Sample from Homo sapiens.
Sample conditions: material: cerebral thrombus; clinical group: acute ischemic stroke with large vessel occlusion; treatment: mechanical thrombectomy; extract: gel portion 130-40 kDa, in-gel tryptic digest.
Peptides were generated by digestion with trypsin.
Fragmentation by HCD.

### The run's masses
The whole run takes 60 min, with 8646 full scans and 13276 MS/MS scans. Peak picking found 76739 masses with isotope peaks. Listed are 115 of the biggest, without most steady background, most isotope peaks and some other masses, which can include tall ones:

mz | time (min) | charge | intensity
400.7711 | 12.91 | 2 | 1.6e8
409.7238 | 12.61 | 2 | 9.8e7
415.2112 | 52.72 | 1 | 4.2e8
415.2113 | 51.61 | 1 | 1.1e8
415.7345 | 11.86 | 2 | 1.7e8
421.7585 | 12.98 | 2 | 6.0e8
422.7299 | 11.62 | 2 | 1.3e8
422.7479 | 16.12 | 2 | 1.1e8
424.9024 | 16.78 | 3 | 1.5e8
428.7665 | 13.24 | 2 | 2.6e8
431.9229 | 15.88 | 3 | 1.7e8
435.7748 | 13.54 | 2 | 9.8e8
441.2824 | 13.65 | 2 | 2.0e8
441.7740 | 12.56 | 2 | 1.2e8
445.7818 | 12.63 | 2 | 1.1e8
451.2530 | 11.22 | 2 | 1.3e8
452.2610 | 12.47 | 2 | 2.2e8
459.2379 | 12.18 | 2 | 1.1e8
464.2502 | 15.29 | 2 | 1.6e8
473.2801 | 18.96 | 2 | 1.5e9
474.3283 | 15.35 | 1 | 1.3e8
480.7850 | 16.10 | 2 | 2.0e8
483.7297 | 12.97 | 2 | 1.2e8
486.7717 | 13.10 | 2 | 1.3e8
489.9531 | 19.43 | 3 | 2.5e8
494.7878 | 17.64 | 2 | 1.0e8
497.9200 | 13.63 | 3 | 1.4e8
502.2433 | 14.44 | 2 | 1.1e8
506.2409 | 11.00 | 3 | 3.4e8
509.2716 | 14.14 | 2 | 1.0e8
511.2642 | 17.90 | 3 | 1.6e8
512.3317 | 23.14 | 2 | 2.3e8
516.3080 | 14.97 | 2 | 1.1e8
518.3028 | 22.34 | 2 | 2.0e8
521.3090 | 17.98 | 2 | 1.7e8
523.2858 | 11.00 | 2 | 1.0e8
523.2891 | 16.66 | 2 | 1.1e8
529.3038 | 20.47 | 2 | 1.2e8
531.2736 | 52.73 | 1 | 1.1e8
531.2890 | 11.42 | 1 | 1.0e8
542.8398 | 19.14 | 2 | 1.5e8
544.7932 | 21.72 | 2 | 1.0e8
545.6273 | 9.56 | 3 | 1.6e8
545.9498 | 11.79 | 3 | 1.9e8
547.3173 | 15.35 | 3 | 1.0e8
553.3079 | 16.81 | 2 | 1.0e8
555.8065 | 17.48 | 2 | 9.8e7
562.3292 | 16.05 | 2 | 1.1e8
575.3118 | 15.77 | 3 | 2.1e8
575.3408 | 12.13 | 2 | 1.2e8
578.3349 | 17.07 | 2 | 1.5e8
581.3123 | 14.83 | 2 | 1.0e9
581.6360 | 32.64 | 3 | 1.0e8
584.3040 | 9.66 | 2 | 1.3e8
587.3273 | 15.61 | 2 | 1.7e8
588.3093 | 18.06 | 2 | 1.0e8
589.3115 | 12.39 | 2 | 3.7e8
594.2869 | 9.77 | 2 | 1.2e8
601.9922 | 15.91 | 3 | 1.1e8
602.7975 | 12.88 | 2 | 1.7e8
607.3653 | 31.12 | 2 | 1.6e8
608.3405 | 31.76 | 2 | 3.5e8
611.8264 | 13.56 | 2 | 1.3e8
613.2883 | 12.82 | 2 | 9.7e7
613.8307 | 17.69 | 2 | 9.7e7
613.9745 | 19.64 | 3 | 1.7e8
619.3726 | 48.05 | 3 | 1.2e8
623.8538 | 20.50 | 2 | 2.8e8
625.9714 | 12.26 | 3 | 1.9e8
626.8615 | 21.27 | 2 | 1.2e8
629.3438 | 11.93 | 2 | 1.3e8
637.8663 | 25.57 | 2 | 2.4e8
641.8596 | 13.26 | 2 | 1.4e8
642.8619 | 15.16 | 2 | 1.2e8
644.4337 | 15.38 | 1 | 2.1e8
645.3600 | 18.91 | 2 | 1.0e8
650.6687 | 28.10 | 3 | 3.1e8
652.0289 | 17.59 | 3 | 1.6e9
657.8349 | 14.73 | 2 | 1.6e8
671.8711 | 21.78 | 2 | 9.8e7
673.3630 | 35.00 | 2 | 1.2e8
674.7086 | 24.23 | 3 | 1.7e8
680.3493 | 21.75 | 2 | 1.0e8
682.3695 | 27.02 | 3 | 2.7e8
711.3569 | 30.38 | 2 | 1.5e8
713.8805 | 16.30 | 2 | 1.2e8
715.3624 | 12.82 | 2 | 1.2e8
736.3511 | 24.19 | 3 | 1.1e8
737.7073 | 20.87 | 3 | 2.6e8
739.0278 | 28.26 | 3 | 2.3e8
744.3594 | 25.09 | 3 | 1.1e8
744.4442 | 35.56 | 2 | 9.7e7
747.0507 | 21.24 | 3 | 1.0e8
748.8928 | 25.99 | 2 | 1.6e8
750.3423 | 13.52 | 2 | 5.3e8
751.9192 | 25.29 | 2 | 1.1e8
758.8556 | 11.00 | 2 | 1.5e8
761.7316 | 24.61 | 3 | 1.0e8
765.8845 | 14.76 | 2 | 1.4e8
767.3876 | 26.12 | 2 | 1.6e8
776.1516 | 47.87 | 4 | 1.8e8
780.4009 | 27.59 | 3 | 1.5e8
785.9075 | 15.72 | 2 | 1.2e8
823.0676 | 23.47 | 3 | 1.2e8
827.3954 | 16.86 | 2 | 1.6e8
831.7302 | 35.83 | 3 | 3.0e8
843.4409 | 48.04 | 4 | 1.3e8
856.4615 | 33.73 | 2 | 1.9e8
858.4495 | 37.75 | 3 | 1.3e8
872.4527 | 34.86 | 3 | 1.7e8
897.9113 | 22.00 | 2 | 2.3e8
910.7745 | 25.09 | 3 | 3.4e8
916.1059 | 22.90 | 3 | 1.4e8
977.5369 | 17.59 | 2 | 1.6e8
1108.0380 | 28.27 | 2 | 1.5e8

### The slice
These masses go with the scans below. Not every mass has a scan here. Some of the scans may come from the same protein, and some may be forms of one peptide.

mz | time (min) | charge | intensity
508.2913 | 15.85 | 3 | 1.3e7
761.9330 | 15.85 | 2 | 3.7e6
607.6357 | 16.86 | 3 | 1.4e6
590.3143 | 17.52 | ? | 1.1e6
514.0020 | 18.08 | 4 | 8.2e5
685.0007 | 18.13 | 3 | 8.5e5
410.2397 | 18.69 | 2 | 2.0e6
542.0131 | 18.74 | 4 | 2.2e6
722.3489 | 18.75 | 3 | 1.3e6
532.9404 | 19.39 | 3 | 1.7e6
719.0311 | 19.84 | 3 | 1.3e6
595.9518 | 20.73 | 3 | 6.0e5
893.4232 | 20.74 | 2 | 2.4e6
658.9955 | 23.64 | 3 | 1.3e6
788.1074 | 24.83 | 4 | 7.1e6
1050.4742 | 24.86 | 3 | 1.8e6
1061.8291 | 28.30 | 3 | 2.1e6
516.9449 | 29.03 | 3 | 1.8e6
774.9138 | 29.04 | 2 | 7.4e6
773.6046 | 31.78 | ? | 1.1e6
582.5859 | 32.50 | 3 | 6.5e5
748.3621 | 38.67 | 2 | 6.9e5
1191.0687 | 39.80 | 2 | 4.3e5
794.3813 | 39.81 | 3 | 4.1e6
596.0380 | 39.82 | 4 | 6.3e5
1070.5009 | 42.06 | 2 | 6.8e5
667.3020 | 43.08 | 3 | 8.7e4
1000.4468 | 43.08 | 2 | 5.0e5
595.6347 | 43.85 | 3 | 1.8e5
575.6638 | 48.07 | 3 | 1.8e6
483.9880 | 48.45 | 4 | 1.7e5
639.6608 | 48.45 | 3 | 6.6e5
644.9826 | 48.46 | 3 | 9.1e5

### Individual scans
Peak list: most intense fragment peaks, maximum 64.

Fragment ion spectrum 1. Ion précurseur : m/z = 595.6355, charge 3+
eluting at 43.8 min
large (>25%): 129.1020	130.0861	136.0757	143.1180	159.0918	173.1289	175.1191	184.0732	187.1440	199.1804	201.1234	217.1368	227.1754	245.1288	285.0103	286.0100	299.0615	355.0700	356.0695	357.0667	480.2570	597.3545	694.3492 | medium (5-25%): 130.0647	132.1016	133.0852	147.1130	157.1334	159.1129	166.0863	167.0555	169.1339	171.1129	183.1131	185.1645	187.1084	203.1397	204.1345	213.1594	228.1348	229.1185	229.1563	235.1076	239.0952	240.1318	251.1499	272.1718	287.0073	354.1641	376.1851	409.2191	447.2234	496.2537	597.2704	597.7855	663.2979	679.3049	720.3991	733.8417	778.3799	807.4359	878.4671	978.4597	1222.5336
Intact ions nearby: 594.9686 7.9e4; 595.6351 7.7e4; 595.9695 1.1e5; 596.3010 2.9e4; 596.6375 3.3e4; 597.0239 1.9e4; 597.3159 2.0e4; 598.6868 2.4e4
Best match: MLVDYGVEALVDAFSR (99%)
Source protein: Prostaglandin G/H synthase 1 (PTGS1, P23219)
Fragment annotation:
136.0757  immonium Y
175.1191  y1
217.1368  a2
245.1288  b2
409.2191  y3
480.2570  y4
679.3049  b6
694.3492  y6
778.3799  b7
807.4359  y7
878.4671  y8
978.4597  b9

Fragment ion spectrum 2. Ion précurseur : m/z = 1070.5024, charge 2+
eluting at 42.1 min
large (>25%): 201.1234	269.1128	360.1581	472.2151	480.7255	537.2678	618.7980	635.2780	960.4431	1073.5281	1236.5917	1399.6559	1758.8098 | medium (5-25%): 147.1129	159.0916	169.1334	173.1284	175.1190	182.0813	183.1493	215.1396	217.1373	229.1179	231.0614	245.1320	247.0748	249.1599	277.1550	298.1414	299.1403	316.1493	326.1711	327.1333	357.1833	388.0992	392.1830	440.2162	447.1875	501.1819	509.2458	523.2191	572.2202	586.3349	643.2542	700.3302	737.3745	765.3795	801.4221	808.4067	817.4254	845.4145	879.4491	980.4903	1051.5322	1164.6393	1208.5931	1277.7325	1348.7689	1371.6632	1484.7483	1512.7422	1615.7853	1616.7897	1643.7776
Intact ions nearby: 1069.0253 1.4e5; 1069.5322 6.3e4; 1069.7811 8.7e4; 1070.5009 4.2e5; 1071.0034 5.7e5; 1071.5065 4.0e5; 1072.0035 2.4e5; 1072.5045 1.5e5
Best match: RAEDYPIDLYYLMDLSY (99%)
Source protein: Integrin beta-1 (ITGB1, P05556)
Fragment annotation:
173.1284  int. LS-CO
182.0813  y1
201.1234  int. LS
217.1373  int. LM-CO
229.1179  int. ID
245.1320  int. LM
247.0748  int. MD
249.1599  int. LY-CO
269.1128  y2
277.1550  int. LY
298.1414  int. DLS-H2O
299.1403  int. YY-CO
316.1493  int. DLS
326.1711  int. PID
327.1333  int. YY
360.1581  int. LMD
392.1830  int. DLY
440.2162  int. LYY
472.2151  b4
480.7255  b8^2+
523.2191  int. YLMD
537.2678  b9^2+
618.7980  b10^2+
635.2780  b5
700.3302  b11^2+
765.3795  int. PIDLYY
817.4254  a7
845.4145  b7
960.4431  b8
1073.5281  b9
1208.5931  a10
1236.5917  b10
1371.6632  a11
1399.6559  b11
1484.7483  a12
1512.7422  b12
1615.7853  a13
1616.7897  a13 13C
1643.7776  b13
1758.8098  b14

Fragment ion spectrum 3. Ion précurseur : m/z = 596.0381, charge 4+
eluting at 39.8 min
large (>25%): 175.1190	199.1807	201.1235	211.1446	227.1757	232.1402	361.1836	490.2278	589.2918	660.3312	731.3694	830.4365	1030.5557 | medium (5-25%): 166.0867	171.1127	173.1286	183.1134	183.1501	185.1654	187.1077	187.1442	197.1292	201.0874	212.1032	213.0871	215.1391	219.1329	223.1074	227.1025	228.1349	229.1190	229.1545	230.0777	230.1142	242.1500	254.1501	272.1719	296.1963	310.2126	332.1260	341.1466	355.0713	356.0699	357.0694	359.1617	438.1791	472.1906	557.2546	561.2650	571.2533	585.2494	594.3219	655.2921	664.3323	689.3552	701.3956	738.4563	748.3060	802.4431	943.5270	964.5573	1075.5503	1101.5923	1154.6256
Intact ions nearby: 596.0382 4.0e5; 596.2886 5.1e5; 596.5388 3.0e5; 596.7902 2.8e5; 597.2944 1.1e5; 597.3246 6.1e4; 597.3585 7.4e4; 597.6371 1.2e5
Best match: SAAEMVLSDDNFASIVAAVEEGR (99%)
Source protein: Sarcoplasmic/endoplasmic reticulum calcium ATPase 3 (ATP2A3, Q93084)
Fragment annotation:
171.1127  int. VA
173.1286  int. LS-CO
175.1190  y1
183.1134  int. LS-H2O
201.0874  int. AE
201.1235  int. LS
212.1032  b3-H2O
229.1190  int. VE
230.0777  int. DN
230.1142  b3
232.1402  y2
242.1500  int. VAA
332.1260  int. AEM
341.1466  b4-H2O
361.1836  y3
472.1906  b5-H2O
490.2278  y4
571.2533  b6-H2O
589.2918  y5
660.3312  y6
731.3694  y7
830.4365  y8
943.5270  y9
1030.5557  y10
1101.5923  y11

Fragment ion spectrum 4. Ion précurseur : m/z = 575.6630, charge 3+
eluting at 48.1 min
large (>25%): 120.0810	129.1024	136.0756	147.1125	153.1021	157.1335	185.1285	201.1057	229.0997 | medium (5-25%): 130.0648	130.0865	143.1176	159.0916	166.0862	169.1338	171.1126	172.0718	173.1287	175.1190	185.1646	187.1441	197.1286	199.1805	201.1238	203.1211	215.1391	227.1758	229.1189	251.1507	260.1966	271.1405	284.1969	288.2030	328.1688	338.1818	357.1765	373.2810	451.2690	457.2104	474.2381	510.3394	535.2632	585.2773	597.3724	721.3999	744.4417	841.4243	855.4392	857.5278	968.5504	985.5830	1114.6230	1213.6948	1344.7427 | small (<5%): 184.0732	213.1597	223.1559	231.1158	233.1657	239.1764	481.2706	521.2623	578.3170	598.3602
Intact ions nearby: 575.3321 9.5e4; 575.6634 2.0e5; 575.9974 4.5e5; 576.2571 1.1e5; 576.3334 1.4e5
Best match: ALVPMVEQLFSHLLK (99%)
Source protein: Huntingtin (HTT, P42858)
Fragment annotation:
120.0810  immonium F
129.1024  y1-H2O
130.0865  y1-NH3
147.1125  y1
157.1335  a2
169.1338  int. VP-CO
185.1285  b2
185.1646  int. LV-CO
187.1441  y3^2+
197.1286  int. VP
199.1805  int. LL-CO
201.1057  int. PM-CO
201.1238  int. VE-CO
203.1211  int. MV-CO
213.1597  int. LV
223.1559  int. HL-CO
227.1758  int. LL
229.0997  int. PM
229.1189  int. VE
231.1158  int. MV
251.1507  int. HL
260.1966  y2
284.1969  b3
328.1688  int. VPM
338.1818  int. SHL
357.1765  int. VEQ
373.2810  y3
451.2690  int. SHLL
457.2104  int. PMVE
481.2706  y12^3+
510.3394  y4
597.3724  y5
721.3999  y12^2+
744.4417  y6
857.5278  y7
968.5504  y8-NH3
985.5830  y8
1114.6230  y9
1213.6948  y10
1344.7427  y11

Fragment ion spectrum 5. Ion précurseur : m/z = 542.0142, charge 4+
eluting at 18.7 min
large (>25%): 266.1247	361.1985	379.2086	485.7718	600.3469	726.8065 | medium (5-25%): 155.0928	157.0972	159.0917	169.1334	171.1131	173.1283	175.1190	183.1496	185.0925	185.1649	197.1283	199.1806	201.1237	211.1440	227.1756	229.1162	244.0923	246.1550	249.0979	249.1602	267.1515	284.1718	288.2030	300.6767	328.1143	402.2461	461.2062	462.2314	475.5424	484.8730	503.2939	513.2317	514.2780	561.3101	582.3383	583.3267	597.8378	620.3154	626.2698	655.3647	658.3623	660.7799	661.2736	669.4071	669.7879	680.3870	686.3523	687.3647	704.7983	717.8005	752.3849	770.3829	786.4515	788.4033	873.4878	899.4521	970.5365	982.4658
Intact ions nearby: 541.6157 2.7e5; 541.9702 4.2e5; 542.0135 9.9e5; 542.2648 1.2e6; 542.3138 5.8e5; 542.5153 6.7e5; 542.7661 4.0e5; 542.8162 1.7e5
Best match: HQLYIDETVNSNIPTNLR plus a potassium ion in place of a proton (+37.956 Da), site not determined (90%)
Source protein: Fibrinogen beta chain (FGB, P02675)
Fragment annotation:
173.1283  int. TV-CO
175.1190  y1
183.1496  int. IP-CO
201.1237  int. TV
211.1440  int. IP
229.1162  int. ID
249.0979  b2-NH3
266.1247  b2
288.2030  y2
300.6767  y5^2+
361.1985  b3-H2O
379.2086  b3
402.2461  y3
503.2939  y4
582.3383  y5-H2O
600.3469  y5
626.2698  b10^2+
660.7799  b11-H2O^2+
661.2736  b11-NH3^2+
669.7879  b11^2+
717.8005  b12-H2O^2+
726.8065  b12^2+
770.3829  b6

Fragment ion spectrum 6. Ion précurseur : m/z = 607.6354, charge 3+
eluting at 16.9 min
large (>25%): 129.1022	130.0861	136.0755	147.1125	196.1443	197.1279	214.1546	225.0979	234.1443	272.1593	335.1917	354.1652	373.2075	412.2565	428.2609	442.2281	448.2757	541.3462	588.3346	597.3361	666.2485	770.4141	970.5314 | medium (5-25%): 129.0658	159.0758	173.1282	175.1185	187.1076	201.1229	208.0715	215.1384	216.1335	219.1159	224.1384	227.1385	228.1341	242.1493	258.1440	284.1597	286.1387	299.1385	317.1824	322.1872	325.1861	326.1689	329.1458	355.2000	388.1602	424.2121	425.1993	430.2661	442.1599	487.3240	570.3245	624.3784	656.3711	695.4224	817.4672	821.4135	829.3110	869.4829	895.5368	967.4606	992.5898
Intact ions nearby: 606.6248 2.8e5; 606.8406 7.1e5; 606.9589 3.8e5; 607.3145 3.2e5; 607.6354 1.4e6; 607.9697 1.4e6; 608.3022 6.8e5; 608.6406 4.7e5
Best match: SHYYDYPSIAHLVQK (99%)
Source protein: Integrin beta-1 (ITGB1, P05556)
Fragment annotation:
129.1022  y1-H2O
130.0861  y1-NH3
136.0755  immonium Y
147.1125  y1
225.0979  b2
258.1440  y2-NH3
272.1593  int. SIA
322.1872  int. IAH
388.1602  b3
442.1599  int. YYD
448.2757  y8^2+
487.3240  y4
624.3784  y5
666.2485  b5
695.4224  y6
829.3110  b6
895.5368  y8
992.5898  y9

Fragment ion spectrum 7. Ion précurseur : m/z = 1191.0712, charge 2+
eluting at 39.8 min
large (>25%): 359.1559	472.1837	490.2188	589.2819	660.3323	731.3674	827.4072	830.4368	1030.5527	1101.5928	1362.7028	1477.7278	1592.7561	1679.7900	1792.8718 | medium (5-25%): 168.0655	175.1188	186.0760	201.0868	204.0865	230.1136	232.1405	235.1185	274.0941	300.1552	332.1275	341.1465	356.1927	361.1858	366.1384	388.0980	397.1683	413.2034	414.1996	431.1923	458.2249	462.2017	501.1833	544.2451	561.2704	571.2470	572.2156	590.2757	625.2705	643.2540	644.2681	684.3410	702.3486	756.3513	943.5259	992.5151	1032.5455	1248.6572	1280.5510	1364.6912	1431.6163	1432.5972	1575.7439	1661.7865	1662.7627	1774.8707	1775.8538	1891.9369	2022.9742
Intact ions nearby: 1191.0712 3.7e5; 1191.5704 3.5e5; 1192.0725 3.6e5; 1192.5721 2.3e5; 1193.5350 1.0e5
Same neutral mass as scan 3, at another charge and at about the same time. Shared peaks include that scan's y2, y3, y6, y7, y8, y9, y10 and y11.
Best match: SAAEMVLSDDNFASIVAAVEEGR (99%)
Source protein: Sarcoplasmic/endoplasmic reticulum calcium ATPase 3 (ATP2A3, Q93084)
Fragment annotation:
175.1188  y1
201.0868  int. AE
230.1136  b3
232.1405  y2
300.1552  int. AVE
332.1275  int. AEM
341.1465  b4-H2O
359.1559  b4
361.1858  y3
472.1837  b5-H2O
660.3323  y6
684.3410  b7-H2O
702.3486  b7
731.3674  y7
830.4368  y8
943.5259  y9
1030.5527  y10
1101.5928  y11
1248.6572  y12
1280.5510  b12
1362.7028  y13
1477.7278  y14
1592.7561  y15
1661.7865  y16-H2O
1662.7627  y16-NH3
1679.7900  y16
1774.8707  y17-H2O
1775.8538  y17-NH3
2022.9742  y19

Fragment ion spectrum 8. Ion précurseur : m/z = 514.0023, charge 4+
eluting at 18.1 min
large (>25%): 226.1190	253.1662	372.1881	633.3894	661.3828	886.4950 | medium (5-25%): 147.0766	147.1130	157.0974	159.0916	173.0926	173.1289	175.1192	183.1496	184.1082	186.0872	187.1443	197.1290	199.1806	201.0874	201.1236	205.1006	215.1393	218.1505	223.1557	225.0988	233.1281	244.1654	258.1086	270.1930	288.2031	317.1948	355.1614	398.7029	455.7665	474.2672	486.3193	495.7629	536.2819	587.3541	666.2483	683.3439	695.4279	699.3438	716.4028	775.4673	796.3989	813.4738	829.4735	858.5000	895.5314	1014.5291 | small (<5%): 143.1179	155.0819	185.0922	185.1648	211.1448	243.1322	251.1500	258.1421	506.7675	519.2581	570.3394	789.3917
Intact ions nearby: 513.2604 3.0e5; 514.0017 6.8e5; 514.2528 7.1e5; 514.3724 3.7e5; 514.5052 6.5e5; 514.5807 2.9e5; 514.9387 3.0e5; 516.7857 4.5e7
Best match: unassigned

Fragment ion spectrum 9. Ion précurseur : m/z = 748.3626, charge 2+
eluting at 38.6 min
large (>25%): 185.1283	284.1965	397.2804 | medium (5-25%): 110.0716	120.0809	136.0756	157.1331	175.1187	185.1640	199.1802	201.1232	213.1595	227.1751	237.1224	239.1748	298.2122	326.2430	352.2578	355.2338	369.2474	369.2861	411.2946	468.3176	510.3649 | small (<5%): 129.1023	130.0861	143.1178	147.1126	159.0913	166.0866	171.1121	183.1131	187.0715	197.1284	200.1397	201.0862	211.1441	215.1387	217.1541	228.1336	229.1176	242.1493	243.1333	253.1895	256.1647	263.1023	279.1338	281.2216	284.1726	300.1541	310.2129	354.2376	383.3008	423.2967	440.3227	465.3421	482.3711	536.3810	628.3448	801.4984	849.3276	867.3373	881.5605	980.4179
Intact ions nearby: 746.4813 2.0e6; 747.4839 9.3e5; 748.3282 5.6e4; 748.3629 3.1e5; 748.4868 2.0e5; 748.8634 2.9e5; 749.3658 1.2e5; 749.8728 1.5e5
Best match: SGETEDTFIADLVV (60%)
Source protein: Alpha-enolase (ENO1, P06733) (or a close relative), if the peptide is right
Fragment annotation:
120.0809  immonium F
217.1541  y2
849.3276  b8-H2O
867.3373  b8
980.4179  b9

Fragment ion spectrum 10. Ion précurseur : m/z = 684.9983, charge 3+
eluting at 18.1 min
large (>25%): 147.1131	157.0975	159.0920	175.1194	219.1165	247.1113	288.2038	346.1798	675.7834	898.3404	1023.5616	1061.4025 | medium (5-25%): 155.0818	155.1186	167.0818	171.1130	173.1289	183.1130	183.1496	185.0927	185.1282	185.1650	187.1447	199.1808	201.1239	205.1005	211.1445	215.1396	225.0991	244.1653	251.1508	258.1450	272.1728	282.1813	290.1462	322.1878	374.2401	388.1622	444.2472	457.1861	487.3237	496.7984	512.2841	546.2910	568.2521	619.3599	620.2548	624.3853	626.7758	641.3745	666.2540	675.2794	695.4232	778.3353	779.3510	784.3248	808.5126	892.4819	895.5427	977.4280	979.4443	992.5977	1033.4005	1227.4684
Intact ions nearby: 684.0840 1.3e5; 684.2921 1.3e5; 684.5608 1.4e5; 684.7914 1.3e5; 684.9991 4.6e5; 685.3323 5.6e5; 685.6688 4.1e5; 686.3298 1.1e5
Against scan 6, the neutral mass is about 232.09 Da heavier. Recurring here: that scan's y1, y4, y5, y6, y8 and y9. Moved by the same mass: that scan's b2 to 457.1861 (b4 here), b3 to 620.2548 (b5 here), b5 to 898.3404 (b7 here), b6 to 1061.4025 (b8 here).
Best match: TMSHYYDYPSIAHLVQK (99%)
Source protein: Integrin beta-1 (ITGB1, P05556)
Fragment annotation:
147.1131  y1
205.1005  a2
244.1653  y4^2+
258.1450  y2-NH3
322.1878  int. IAH
374.2401  y3
388.1622  int. SHY
457.1861  b4
487.3237  y4
496.7984  y9^2+
619.3599  int. PSIAHL
620.2548  b5
624.3853  y5
695.4232  y6
808.5126  y7
895.5427  y8
898.3404  b7
992.5977  y9
1061.4025  b8
1227.4684  b10-H2O

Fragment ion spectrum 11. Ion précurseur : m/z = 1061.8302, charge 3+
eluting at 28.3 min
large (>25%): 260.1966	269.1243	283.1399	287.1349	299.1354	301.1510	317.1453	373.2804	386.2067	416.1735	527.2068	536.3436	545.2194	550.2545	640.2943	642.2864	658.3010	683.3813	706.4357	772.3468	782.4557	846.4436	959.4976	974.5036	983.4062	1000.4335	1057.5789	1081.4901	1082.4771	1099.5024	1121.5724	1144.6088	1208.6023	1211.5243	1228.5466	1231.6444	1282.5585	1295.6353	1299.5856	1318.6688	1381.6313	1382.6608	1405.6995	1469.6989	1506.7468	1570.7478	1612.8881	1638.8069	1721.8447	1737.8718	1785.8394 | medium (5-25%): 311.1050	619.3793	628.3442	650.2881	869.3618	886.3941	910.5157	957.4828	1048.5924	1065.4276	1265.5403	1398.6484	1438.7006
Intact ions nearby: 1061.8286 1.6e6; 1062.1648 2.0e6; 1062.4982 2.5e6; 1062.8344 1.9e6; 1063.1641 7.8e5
Best match: NSVDELNNNVEAVSQTSSSSFQYM(+15.99)YLLK (99%)
Source protein: Fibrinogen beta chain (FGB, P02675)
Fragment annotation:
260.1966  y2
283.1399  b3-H2O
299.1354  int. SQT-H2O
301.1510  b3
311.1050  int. YM(+15.99)
317.1453  int. SQT
373.2804  y3
386.2067  int. AVSQ
416.1735  b4
527.2068  b5-H2O
536.3436  y4
545.2194  b5
619.3793  y5-CH4SO
640.2943  b6-H2O
658.3010  b6
683.3813  y5
772.3468  b7
846.4436  y6
869.3618  b8-NH3
886.3941  b8
957.4828  y7-NH3
974.5036  y7
983.4062  b9-NH3
1000.4335  b9
1057.5789  y8-CH4SO
1081.4901  b10-H2O
1082.4771  b10-NH3
1099.5024  b10
1121.5724  y8
1144.6088  y9-CH4SO
1208.6023  y9
1211.5243  b11-NH3
1228.5466  b11
1231.6444  y10-CH4SO
1282.5585  b12-NH3
1295.6353  y10
1299.5856  b12
1318.6688  y11-CH4SO
1381.6313  b13-NH3
1382.6608  y11
1398.6484  b13
1405.6995  y12-CH4SO
1469.6989  y12
1506.7468  y13-CH4SO
1570.7478  y13
1721.8447  y15-CH4SO
1785.8394  y15

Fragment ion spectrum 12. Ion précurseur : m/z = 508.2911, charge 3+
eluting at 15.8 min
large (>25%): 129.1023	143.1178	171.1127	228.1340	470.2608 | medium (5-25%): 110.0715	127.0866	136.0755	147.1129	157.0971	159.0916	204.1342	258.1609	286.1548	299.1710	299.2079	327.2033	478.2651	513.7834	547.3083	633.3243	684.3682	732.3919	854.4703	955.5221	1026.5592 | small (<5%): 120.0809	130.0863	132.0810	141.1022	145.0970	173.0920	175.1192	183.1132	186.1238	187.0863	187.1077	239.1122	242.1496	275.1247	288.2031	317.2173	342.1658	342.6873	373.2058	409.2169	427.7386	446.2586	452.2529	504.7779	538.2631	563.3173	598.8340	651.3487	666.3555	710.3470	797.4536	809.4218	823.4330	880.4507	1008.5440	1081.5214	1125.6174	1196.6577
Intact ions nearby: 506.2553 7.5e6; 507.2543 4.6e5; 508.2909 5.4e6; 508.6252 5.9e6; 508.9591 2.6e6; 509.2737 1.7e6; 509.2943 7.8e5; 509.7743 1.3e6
Best match: AVGVAVATGLHTELGK (99%)
Source protein: Sarcoplasmic/endoplasmic reticulum calcium ATPase 3 (ATP2A3, Q93084)
Fragment annotation:
110.0715  immonium H
129.1023  y1-H2O
130.0863  y1-NH3
143.1178  a2
145.0970  int. AT-CO
147.1129  y1
157.0971  int. VG
171.1127  b2
173.0920  int. AT
186.1238  y2-H2O
187.1077  y2-NH3
204.1342  y2
228.1340  b3
239.1122  int. HT
242.1496  int. AVA
299.2079  y3-H2O
317.2173  y3
327.2033  b4
342.6873  y6^2+
409.2169  int. TGLH
427.7386  y8^2+
446.2586  y4
478.2651  y9^2+
504.7779  y10-H2O^2+
513.7834  y10^2+
547.3083  y5
563.3173  y11^2+
598.8340  y12^2+
666.3555  y6-H2O
684.3682  y6
797.4536  y7
854.4703  y8
955.5221  y9
1008.5440  y10-H2O
1026.5592  y10
1125.6174  y11
1196.6577  y12

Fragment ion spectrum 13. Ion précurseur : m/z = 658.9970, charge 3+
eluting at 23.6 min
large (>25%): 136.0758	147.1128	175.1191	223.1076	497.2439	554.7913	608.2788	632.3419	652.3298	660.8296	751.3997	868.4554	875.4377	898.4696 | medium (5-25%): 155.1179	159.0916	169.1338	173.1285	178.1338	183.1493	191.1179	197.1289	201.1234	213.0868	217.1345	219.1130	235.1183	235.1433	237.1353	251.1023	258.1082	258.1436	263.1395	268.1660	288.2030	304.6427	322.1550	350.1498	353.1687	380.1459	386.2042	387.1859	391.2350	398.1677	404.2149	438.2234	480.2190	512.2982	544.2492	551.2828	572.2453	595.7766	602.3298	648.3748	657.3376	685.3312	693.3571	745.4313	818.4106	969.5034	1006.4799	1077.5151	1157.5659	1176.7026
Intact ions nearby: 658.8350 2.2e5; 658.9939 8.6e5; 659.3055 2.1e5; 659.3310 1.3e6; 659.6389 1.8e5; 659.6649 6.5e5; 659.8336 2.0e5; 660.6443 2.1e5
Best match: HVQDQPLGMAFVTFQEK (99%)
Source protein: Mechanosensitive cation channel TMEM63A (TMEM63A, O94886)
Fragment annotation:
147.1128  y1
237.1353  b2
258.1436  y2-H2O
268.1660  int. PLG
304.6427  b5^2+
353.1687  b6^2+
386.2042  y3-H2O
387.1859  y3-NH3
404.2149  y3
438.2234  b8^2+
480.2190  b4
551.2828  y4
608.2788  b5
652.3298  y5
751.3997  y6
818.4106  b7
875.4377  b8
898.4696  y7
969.5034  y8
1006.4799  b9
1077.5151  b10
1157.5659  y10

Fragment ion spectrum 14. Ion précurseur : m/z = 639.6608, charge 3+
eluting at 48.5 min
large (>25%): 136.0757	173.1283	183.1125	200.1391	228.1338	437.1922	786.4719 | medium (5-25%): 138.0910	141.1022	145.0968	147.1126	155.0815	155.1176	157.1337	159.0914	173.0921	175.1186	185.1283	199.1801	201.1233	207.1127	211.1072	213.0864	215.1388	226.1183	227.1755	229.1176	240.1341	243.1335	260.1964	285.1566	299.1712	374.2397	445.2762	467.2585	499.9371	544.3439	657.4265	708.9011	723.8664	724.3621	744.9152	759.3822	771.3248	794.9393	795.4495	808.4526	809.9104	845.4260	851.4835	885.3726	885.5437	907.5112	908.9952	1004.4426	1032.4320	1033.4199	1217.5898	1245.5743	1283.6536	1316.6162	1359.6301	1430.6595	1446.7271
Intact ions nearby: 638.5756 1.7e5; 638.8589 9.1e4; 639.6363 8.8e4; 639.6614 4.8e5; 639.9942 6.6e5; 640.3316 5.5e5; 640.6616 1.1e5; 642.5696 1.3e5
Best match: unidentified

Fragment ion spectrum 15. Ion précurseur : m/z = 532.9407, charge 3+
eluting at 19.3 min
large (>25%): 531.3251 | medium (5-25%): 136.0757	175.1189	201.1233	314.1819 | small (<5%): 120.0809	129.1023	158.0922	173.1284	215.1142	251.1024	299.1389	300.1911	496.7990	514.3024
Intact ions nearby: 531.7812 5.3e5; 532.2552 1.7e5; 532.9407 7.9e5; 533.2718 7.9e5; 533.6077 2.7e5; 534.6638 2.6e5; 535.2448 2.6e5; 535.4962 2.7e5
Best match: YYDYPSIAHLVQK (60%)
Source protein: Integrin beta-1 (ITGB1, P05556), if the peptide is right
Fragment annotation:
129.1023  y1-H2O
136.0757  immonium Y
299.1389  a2
496.7990  y9^2+

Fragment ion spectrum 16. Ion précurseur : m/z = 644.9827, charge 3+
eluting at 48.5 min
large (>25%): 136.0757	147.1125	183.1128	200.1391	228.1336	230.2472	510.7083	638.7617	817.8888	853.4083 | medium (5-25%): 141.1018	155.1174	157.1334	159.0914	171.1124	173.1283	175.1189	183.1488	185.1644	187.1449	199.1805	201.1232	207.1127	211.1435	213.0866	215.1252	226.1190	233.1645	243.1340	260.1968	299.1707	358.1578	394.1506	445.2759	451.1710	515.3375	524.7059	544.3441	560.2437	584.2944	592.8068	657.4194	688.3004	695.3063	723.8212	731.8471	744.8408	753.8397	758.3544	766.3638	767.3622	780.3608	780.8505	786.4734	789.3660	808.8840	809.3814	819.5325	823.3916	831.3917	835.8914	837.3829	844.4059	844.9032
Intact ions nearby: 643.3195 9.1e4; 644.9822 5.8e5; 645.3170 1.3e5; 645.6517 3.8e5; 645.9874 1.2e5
Best match: NLATAYDNFVELVANLK and a calcium ion in place of two protons (+37.947 Da), position not fixed by the fragments (90%)
Source protein: Programmed cell death 6-interacting protein (PDCD6IP, Q8WUM4)
Fragment annotation:
136.0757  immonium Y
147.1125  y1
171.1124  int. VA
200.1391  a2
228.1336  b2
243.1340  int. EL
260.1968  y2
299.1707  b3
445.2759  y4
544.3441  y5
731.8471  y12^2+
758.3544  y13-H2O^2+
767.3622  y13^2+
786.4734  y7
808.8840  y14-H2O^2+
809.3814  y14-NH3^2+
817.8888  y14^2+
844.4059  y15-H2O^2+
844.9032  y15-H2O^2+ 13C
853.4083  y15^2+

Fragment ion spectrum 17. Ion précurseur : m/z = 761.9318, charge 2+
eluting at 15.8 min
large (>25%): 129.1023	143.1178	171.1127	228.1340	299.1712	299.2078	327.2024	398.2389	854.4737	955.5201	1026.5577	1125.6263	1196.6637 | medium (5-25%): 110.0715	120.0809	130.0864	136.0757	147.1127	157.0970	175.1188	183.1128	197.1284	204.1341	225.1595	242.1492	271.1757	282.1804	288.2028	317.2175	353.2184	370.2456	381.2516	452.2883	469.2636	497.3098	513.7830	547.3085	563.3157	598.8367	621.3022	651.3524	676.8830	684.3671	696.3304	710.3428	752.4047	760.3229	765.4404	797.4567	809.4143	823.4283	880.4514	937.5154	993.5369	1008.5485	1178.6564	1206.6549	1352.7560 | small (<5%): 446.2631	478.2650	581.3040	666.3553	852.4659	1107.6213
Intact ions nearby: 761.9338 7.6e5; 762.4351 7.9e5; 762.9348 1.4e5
The same neutral mass as scan 12, in a different charge state and at about the same time. The peaks in common include scan 12's y9, y9^2+, y10, y10^2+, y11, y11^2+, y12 and y12^2+.
Best match: AVGVAVATGLHTELGK (99%)
Source protein: Sarcoplasmic/endoplasmic reticulum calcium ATPase 3 (ATP2A3, Q93084)
Fragment annotation:
110.0715  immonium H
129.1023  y1-H2O
130.0864  y1-NH3
143.1178  a2
147.1127  y1
157.0970  int. VG
171.1127  b2
204.1341  y2
228.1340  b3
242.1492  int. AVA
299.2078  y3-H2O
317.2175  y3
327.2024  b4
370.2456  a5
398.2389  b5
446.2631  y4
469.2636  y9-H2O^2+
478.2650  y9^2+
497.3098  b6
513.7830  y10^2+
547.3085  y5
563.3157  y11^2+
598.8367  y12^2+
666.3553  y6-H2O
676.8830  y14^2+
684.3671  y6
797.4567  y7
854.4737  y8
937.5154  y9-H2O
955.5201  y9
1008.5485  y10-H2O
1026.5577  y10
1107.6213  y11-H2O
1125.6263  y11
1178.6564  y12-H2O
1196.6637  y12
1206.6549  b13
1352.7560  y14

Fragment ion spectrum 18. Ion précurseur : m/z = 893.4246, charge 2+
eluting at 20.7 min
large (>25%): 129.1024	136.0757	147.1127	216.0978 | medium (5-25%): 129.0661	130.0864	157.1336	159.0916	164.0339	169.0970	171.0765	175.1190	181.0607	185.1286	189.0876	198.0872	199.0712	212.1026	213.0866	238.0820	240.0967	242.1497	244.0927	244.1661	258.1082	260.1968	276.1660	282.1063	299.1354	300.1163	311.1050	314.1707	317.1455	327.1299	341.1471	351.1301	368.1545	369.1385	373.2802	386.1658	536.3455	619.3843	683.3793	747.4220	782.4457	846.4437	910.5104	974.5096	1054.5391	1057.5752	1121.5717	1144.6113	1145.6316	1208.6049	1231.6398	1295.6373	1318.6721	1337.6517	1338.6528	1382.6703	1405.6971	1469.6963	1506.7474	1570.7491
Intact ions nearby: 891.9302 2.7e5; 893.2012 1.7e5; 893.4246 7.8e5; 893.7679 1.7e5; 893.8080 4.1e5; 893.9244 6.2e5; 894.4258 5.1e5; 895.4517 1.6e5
Compared with scan 11, the neutral mass is about 1397.63 Da lighter. Shared peaks include scan 11's y6, y7, y8, y9, y10, y11, y12 and y13.
Best match: SQTSSSSFQYM(+15.99)YLLK (99%)
Source protein: Fibrinogen beta chain (FGB, P02675)
Fragment annotation:
129.1024  y1-H2O
130.0864  y1-NH3
136.0757  immonium Y
147.1127  y1
171.0765  int. TS-H2O
189.0876  int. TS
198.0872  b2-H2O
199.0712  b2-NH3
216.0978  b2
260.1968  y2
299.1354  b3-H2O
300.1163  b3-NH3
311.1050  int. YM(+15.99)
317.1455  b3
373.2802  y3
386.1658  b4-H2O
536.3455  y4
619.3843  y5-CH4SO
683.3793  y5
782.4457  y6-CH4SO
846.4437  y6
910.5104  y7-CH4SO
974.5096  y7
1057.5752  y8-CH4SO
1121.5717  y8
1144.6113  y9-CH4SO
1208.6049  y9
1231.6398  y10-CH4SO
1295.6373  y10
1318.6721  y11-CH4SO
1382.6703  y11
1405.6971  y12-CH4SO
1469.6963  y12
1506.7474  y13-CH4SO
1570.7491  y13

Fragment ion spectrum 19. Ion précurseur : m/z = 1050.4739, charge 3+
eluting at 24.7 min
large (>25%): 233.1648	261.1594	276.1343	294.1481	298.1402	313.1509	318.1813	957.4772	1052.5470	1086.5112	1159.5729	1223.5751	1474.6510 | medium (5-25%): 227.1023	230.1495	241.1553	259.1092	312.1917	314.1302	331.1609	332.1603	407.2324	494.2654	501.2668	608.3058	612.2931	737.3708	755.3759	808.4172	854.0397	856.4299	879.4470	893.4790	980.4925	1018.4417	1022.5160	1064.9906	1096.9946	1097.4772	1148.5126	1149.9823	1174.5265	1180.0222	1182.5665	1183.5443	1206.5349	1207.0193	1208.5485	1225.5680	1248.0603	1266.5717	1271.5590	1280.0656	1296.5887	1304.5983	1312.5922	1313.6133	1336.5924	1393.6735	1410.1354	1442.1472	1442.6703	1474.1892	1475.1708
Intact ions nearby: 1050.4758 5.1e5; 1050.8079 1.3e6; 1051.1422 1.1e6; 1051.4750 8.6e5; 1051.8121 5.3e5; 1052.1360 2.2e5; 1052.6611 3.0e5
Best match: CPEALFQPCFLGMESCGIHETTFNSIM(+15.99)K (90%)
Source protein: POTE ankyrin domain family member E (POTEE, Q6S8J3) (or a close relative)
Fragment annotation:
230.1495  y2-CH4SO
294.1481  y2
298.1402  int. PEA
318.1813  int. FLG
407.2324  y3
494.2654  y4
608.3058  y5
612.2931  y10^2+
737.3708  y6-H2O
755.3759  y6
856.4299  y7
893.4790  y8-CH4SO
957.4772  y8
1022.5160  y9-CH4SO
1086.5112  y9
1159.5729  y10-CH4SO
1206.5349  y10-NH3
1223.5751  y10
1271.5590  b23^2+
1393.6735  y12
1475.1708  y26^2+

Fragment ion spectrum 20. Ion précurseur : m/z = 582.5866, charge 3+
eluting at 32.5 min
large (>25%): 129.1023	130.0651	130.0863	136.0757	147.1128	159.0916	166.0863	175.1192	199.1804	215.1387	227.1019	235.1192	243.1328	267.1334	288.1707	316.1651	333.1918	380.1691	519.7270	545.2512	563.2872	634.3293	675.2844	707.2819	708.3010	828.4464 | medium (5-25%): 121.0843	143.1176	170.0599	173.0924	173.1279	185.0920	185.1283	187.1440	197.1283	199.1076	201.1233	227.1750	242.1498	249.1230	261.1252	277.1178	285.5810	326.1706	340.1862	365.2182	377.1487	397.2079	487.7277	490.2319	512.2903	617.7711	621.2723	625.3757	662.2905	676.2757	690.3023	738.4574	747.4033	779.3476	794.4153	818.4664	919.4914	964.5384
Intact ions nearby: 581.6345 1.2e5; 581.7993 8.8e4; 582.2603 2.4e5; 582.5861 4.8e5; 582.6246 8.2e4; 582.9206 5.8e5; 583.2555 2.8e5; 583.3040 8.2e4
Best match: M(+15.99)GPTELLIEMEDWK and a calcium ion in place of two protons (+37.947 Da), position not fixed by the fragments (35%)
Source protein: Fibrinogen beta chain (FGB, P02675), if the peptide is right
Fragment annotation:
129.1023  y1-H2O
130.0863  y1-NH3
147.1128  y1
159.0916  immonium W
316.1651  y2-NH3
333.1918  y2
690.3023  y5-H2O
708.3010  y5

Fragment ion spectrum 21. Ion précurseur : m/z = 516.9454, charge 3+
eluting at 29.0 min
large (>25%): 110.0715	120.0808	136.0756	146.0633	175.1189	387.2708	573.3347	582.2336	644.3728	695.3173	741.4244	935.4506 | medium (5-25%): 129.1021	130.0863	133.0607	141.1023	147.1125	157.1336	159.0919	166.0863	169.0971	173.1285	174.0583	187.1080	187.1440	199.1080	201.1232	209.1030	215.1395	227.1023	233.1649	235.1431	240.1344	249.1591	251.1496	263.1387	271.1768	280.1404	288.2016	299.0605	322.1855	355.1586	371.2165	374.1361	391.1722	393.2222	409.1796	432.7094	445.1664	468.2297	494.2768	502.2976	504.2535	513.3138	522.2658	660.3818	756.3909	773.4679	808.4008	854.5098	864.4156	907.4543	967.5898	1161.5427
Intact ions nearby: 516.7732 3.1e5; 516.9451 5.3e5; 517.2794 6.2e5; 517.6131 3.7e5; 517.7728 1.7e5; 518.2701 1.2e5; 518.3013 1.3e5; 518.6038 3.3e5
Best match: (+42.01)-MEAAHLLPAADVLR (99%)
Source protein: Sarcoplasmic/endoplasmic reticulum calcium ATPase 3 (ATP2A3, Q93084)
Fragment annotation:
110.0715  immonium H
141.1023  int. PA-CO
146.0633  a1
169.0971  int. PA
174.0583  b1
175.1189  y1
209.1030  int. AH
240.1344  int. PAA
251.1496  int. HL
271.1768  y2-NH3
280.1404  int. AAH
288.2016  y2
322.1855  int. AHL
355.1586  int. PAAD
371.2165  y7^2+
374.1361  b3
387.2708  y3
393.2222  int. AAHL
409.1796  int. EAAH
502.2976  y4
573.3347  y5
582.2336  b5
644.3728  y6
695.3173  b6
741.4244  y7
808.4008  b7
854.5098  y8
967.5898  y9

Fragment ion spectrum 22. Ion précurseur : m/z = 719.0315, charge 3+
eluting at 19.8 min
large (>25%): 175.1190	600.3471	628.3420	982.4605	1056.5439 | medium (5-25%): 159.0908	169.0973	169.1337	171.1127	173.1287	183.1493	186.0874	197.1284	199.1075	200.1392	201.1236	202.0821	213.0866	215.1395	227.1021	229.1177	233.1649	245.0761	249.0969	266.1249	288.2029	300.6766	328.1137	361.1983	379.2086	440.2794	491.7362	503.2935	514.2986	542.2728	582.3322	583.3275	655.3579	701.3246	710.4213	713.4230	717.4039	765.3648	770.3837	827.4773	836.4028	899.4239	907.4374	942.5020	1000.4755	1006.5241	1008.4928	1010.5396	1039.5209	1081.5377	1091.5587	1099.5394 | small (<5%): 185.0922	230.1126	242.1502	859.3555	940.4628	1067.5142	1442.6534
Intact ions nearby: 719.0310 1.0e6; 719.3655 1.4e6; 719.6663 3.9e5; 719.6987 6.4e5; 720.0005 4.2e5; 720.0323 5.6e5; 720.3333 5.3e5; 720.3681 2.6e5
Compared with scan 5, the neutral mass is about 9.96 Da lighter. The peaks in common include scan 5's b2, b3, b6, y1, y2, y4, y5 and y5^2+.
Best match: HQLYIDETVNS(+27.99)NIPTNLR (90%)
Source protein: Fibrinogen beta chain (FGB, P02675)
Fragment annotation:
171.1127  int. PT-CO
173.1287  int. TV-CO
175.1190  y1
199.1075  int. PT
201.1236  int. TV
229.1177  int. ID
242.1502  int. QL
245.0761  int. DE
249.0969  b2-NH3
266.1249  b2
288.2029  y2
300.6766  y5^2+
361.1983  b3-H2O
379.2086  b3
491.7362  b8-H2O^2+
503.2935  y4
542.2728  b4
582.3322  y5-H2O
600.3471  y5
655.3579  b5
770.3837  b6
827.4773  y7
899.4239  b7
942.5020  y8
982.4605  b8-H2O
1000.4755  b8
1039.5209  y9-NH3
1056.5439  y9
1081.5377  b9-H2O
1099.5394  b9
1442.6534  b12

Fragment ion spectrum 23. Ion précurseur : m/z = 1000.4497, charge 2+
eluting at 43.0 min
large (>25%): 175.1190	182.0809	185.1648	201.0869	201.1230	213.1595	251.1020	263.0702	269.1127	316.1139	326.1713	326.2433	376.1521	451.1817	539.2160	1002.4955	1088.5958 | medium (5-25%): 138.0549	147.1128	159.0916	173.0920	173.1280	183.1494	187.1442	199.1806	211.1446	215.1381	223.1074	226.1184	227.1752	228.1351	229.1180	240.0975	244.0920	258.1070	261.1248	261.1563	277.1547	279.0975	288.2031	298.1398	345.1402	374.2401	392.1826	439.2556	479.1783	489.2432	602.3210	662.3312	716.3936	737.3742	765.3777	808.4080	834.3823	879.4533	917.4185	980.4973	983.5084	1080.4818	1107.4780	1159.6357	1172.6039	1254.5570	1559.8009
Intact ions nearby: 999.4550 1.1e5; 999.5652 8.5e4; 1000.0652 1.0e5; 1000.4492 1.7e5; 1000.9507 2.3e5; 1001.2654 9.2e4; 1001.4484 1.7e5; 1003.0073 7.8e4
Best match: AEDYPIDLYYLM(+15.99)DLSY (85%)
Source protein: Integrin beta-1 (ITGB1, P05556)
Fragment annotation:
173.0920  a2
182.0809  y1
201.0869  b2
251.1020  y2-H2O
269.1127  y2
316.1139  b3
326.1713  int. PID
376.1521  int. DYP
392.1826  int. DLY
439.2556  int. PIDL
451.1817  a4
479.1783  b4
539.2160  int. YLM(+15.99)D
602.3210  int. PIDLY
765.3777  int. PIDLYY
917.4185  b8
1080.4818  b9

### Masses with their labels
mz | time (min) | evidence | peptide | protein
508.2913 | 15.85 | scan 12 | AVGVAVATGLHTELGK | ATP2A3
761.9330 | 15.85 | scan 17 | AVGVAVATGLHTELGK | ATP2A3
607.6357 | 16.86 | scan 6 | SHYYDYPSIAHLVQK | ITGB1
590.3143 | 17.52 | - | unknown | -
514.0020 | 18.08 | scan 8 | unknown | -
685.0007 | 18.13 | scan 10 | TMSHYYDYPSIAHLVQK | ITGB1
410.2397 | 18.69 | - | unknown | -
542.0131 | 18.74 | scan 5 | HQLYIDETVNSNIPTNLR and a potassium ion in place of a proton (+37.956 Da), position not fixed by the fragments | FGB
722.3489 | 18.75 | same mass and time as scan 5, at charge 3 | HQLYIDETVNSNIPTNLR with a potassium ion in place of a proton (+37.956 Da) (unlocalised) | FGB
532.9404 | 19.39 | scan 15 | YYDYPSIAHLVQK (uncertain) | ITGB1, if the peptide is right
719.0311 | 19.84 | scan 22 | HQLYIDETVNS(+27.99)NIPTNLR | FGB
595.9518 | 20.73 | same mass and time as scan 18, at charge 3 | SQTSSSSFQYM(+15.99)YLLK | FGB
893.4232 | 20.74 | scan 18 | SQTSSSSFQYM(+15.99)YLLK | FGB
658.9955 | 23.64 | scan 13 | HVQDQPLGMAFVTFQEK | TMEM63A
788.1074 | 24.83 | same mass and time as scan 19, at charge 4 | CPEALFQPCFLGMESCGIHETTFNSIM(+15.99)K | POTEE (or a close relative)
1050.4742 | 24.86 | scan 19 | CPEALFQPCFLGMESCGIHETTFNSIM(+15.99)K | POTEE (or a close relative)
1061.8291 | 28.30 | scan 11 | NSVDELNNNVEAVSQTSSSSFQYM(+15.99)YLLK | FGB
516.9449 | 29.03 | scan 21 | (+42.01)-MEAAHLLPAADVLR | ATP2A3
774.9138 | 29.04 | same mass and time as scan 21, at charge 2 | (+42.01)-MEAAHLLPAADVLR | ATP2A3
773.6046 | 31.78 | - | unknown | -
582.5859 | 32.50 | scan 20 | M(+15.99)GPTELLIEMEDWK with a calcium ion in place of two protons (+37.947 Da); the site is not settled (only a guess) | FGB, if the peptide is right
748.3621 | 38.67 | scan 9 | SGETEDTFIADLVV (uncertain) | ENO1 (or a close relative), if the peptide is right
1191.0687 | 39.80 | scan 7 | SAAEMVLSDDNFASIVAAVEEGR | ATP2A3
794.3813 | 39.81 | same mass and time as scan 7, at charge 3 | SAAEMVLSDDNFASIVAAVEEGR | ATP2A3
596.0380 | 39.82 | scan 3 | SAAEMVLSDDNFASIVAAVEEGR | ATP2A3
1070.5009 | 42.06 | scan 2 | RAEDYPIDLYYLMDLSY | ITGB1
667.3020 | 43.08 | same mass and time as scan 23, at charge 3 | AEDYPIDLYYLM(+15.99)DLSY | ITGB1
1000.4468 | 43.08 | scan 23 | AEDYPIDLYYLM(+15.99)DLSY | ITGB1
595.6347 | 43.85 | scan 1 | MLVDYGVEALVDAFSR | PTGS1
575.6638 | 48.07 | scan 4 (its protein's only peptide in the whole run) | ALVPMVEQLFSHLLK | HTT (rests on one peptide)
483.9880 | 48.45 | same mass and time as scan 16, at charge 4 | NLATAYDNFVELVANLK + a calcium ion in place of two protons (+37.947 Da) (site open) | PDCD6IP
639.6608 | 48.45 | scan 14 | unknown | -
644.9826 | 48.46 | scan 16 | NLATAYDNFVELVANLK plus a calcium ion in place of two protons (+37.947 Da), site not determined | PDCD6IP

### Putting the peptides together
- Scans 2, 6, 10 and 23: 4 peptides of Integrin beta-1 (ITGB1, P05556). These scans cover residues 137-153 and 309-325 of its 798 residues. Scan 15 may belong here too.
- Scans 3, 7, 12, 17 and 21: 3 peptides of Sarcoplasmic/endoplasmic reticulum calcium ATPase 3 (ATP2A3, Q93084). These scans cover residues 1-14, 219-234 and 729-751 of its 999 residues.
- Scans 5, 11, 18 and 22: 3 peptides of Fibrinogen beta chain (FGB, P02675). These scans cover residues 125-152 and 179-196 of its 491 residues. Scan 20 may belong here too.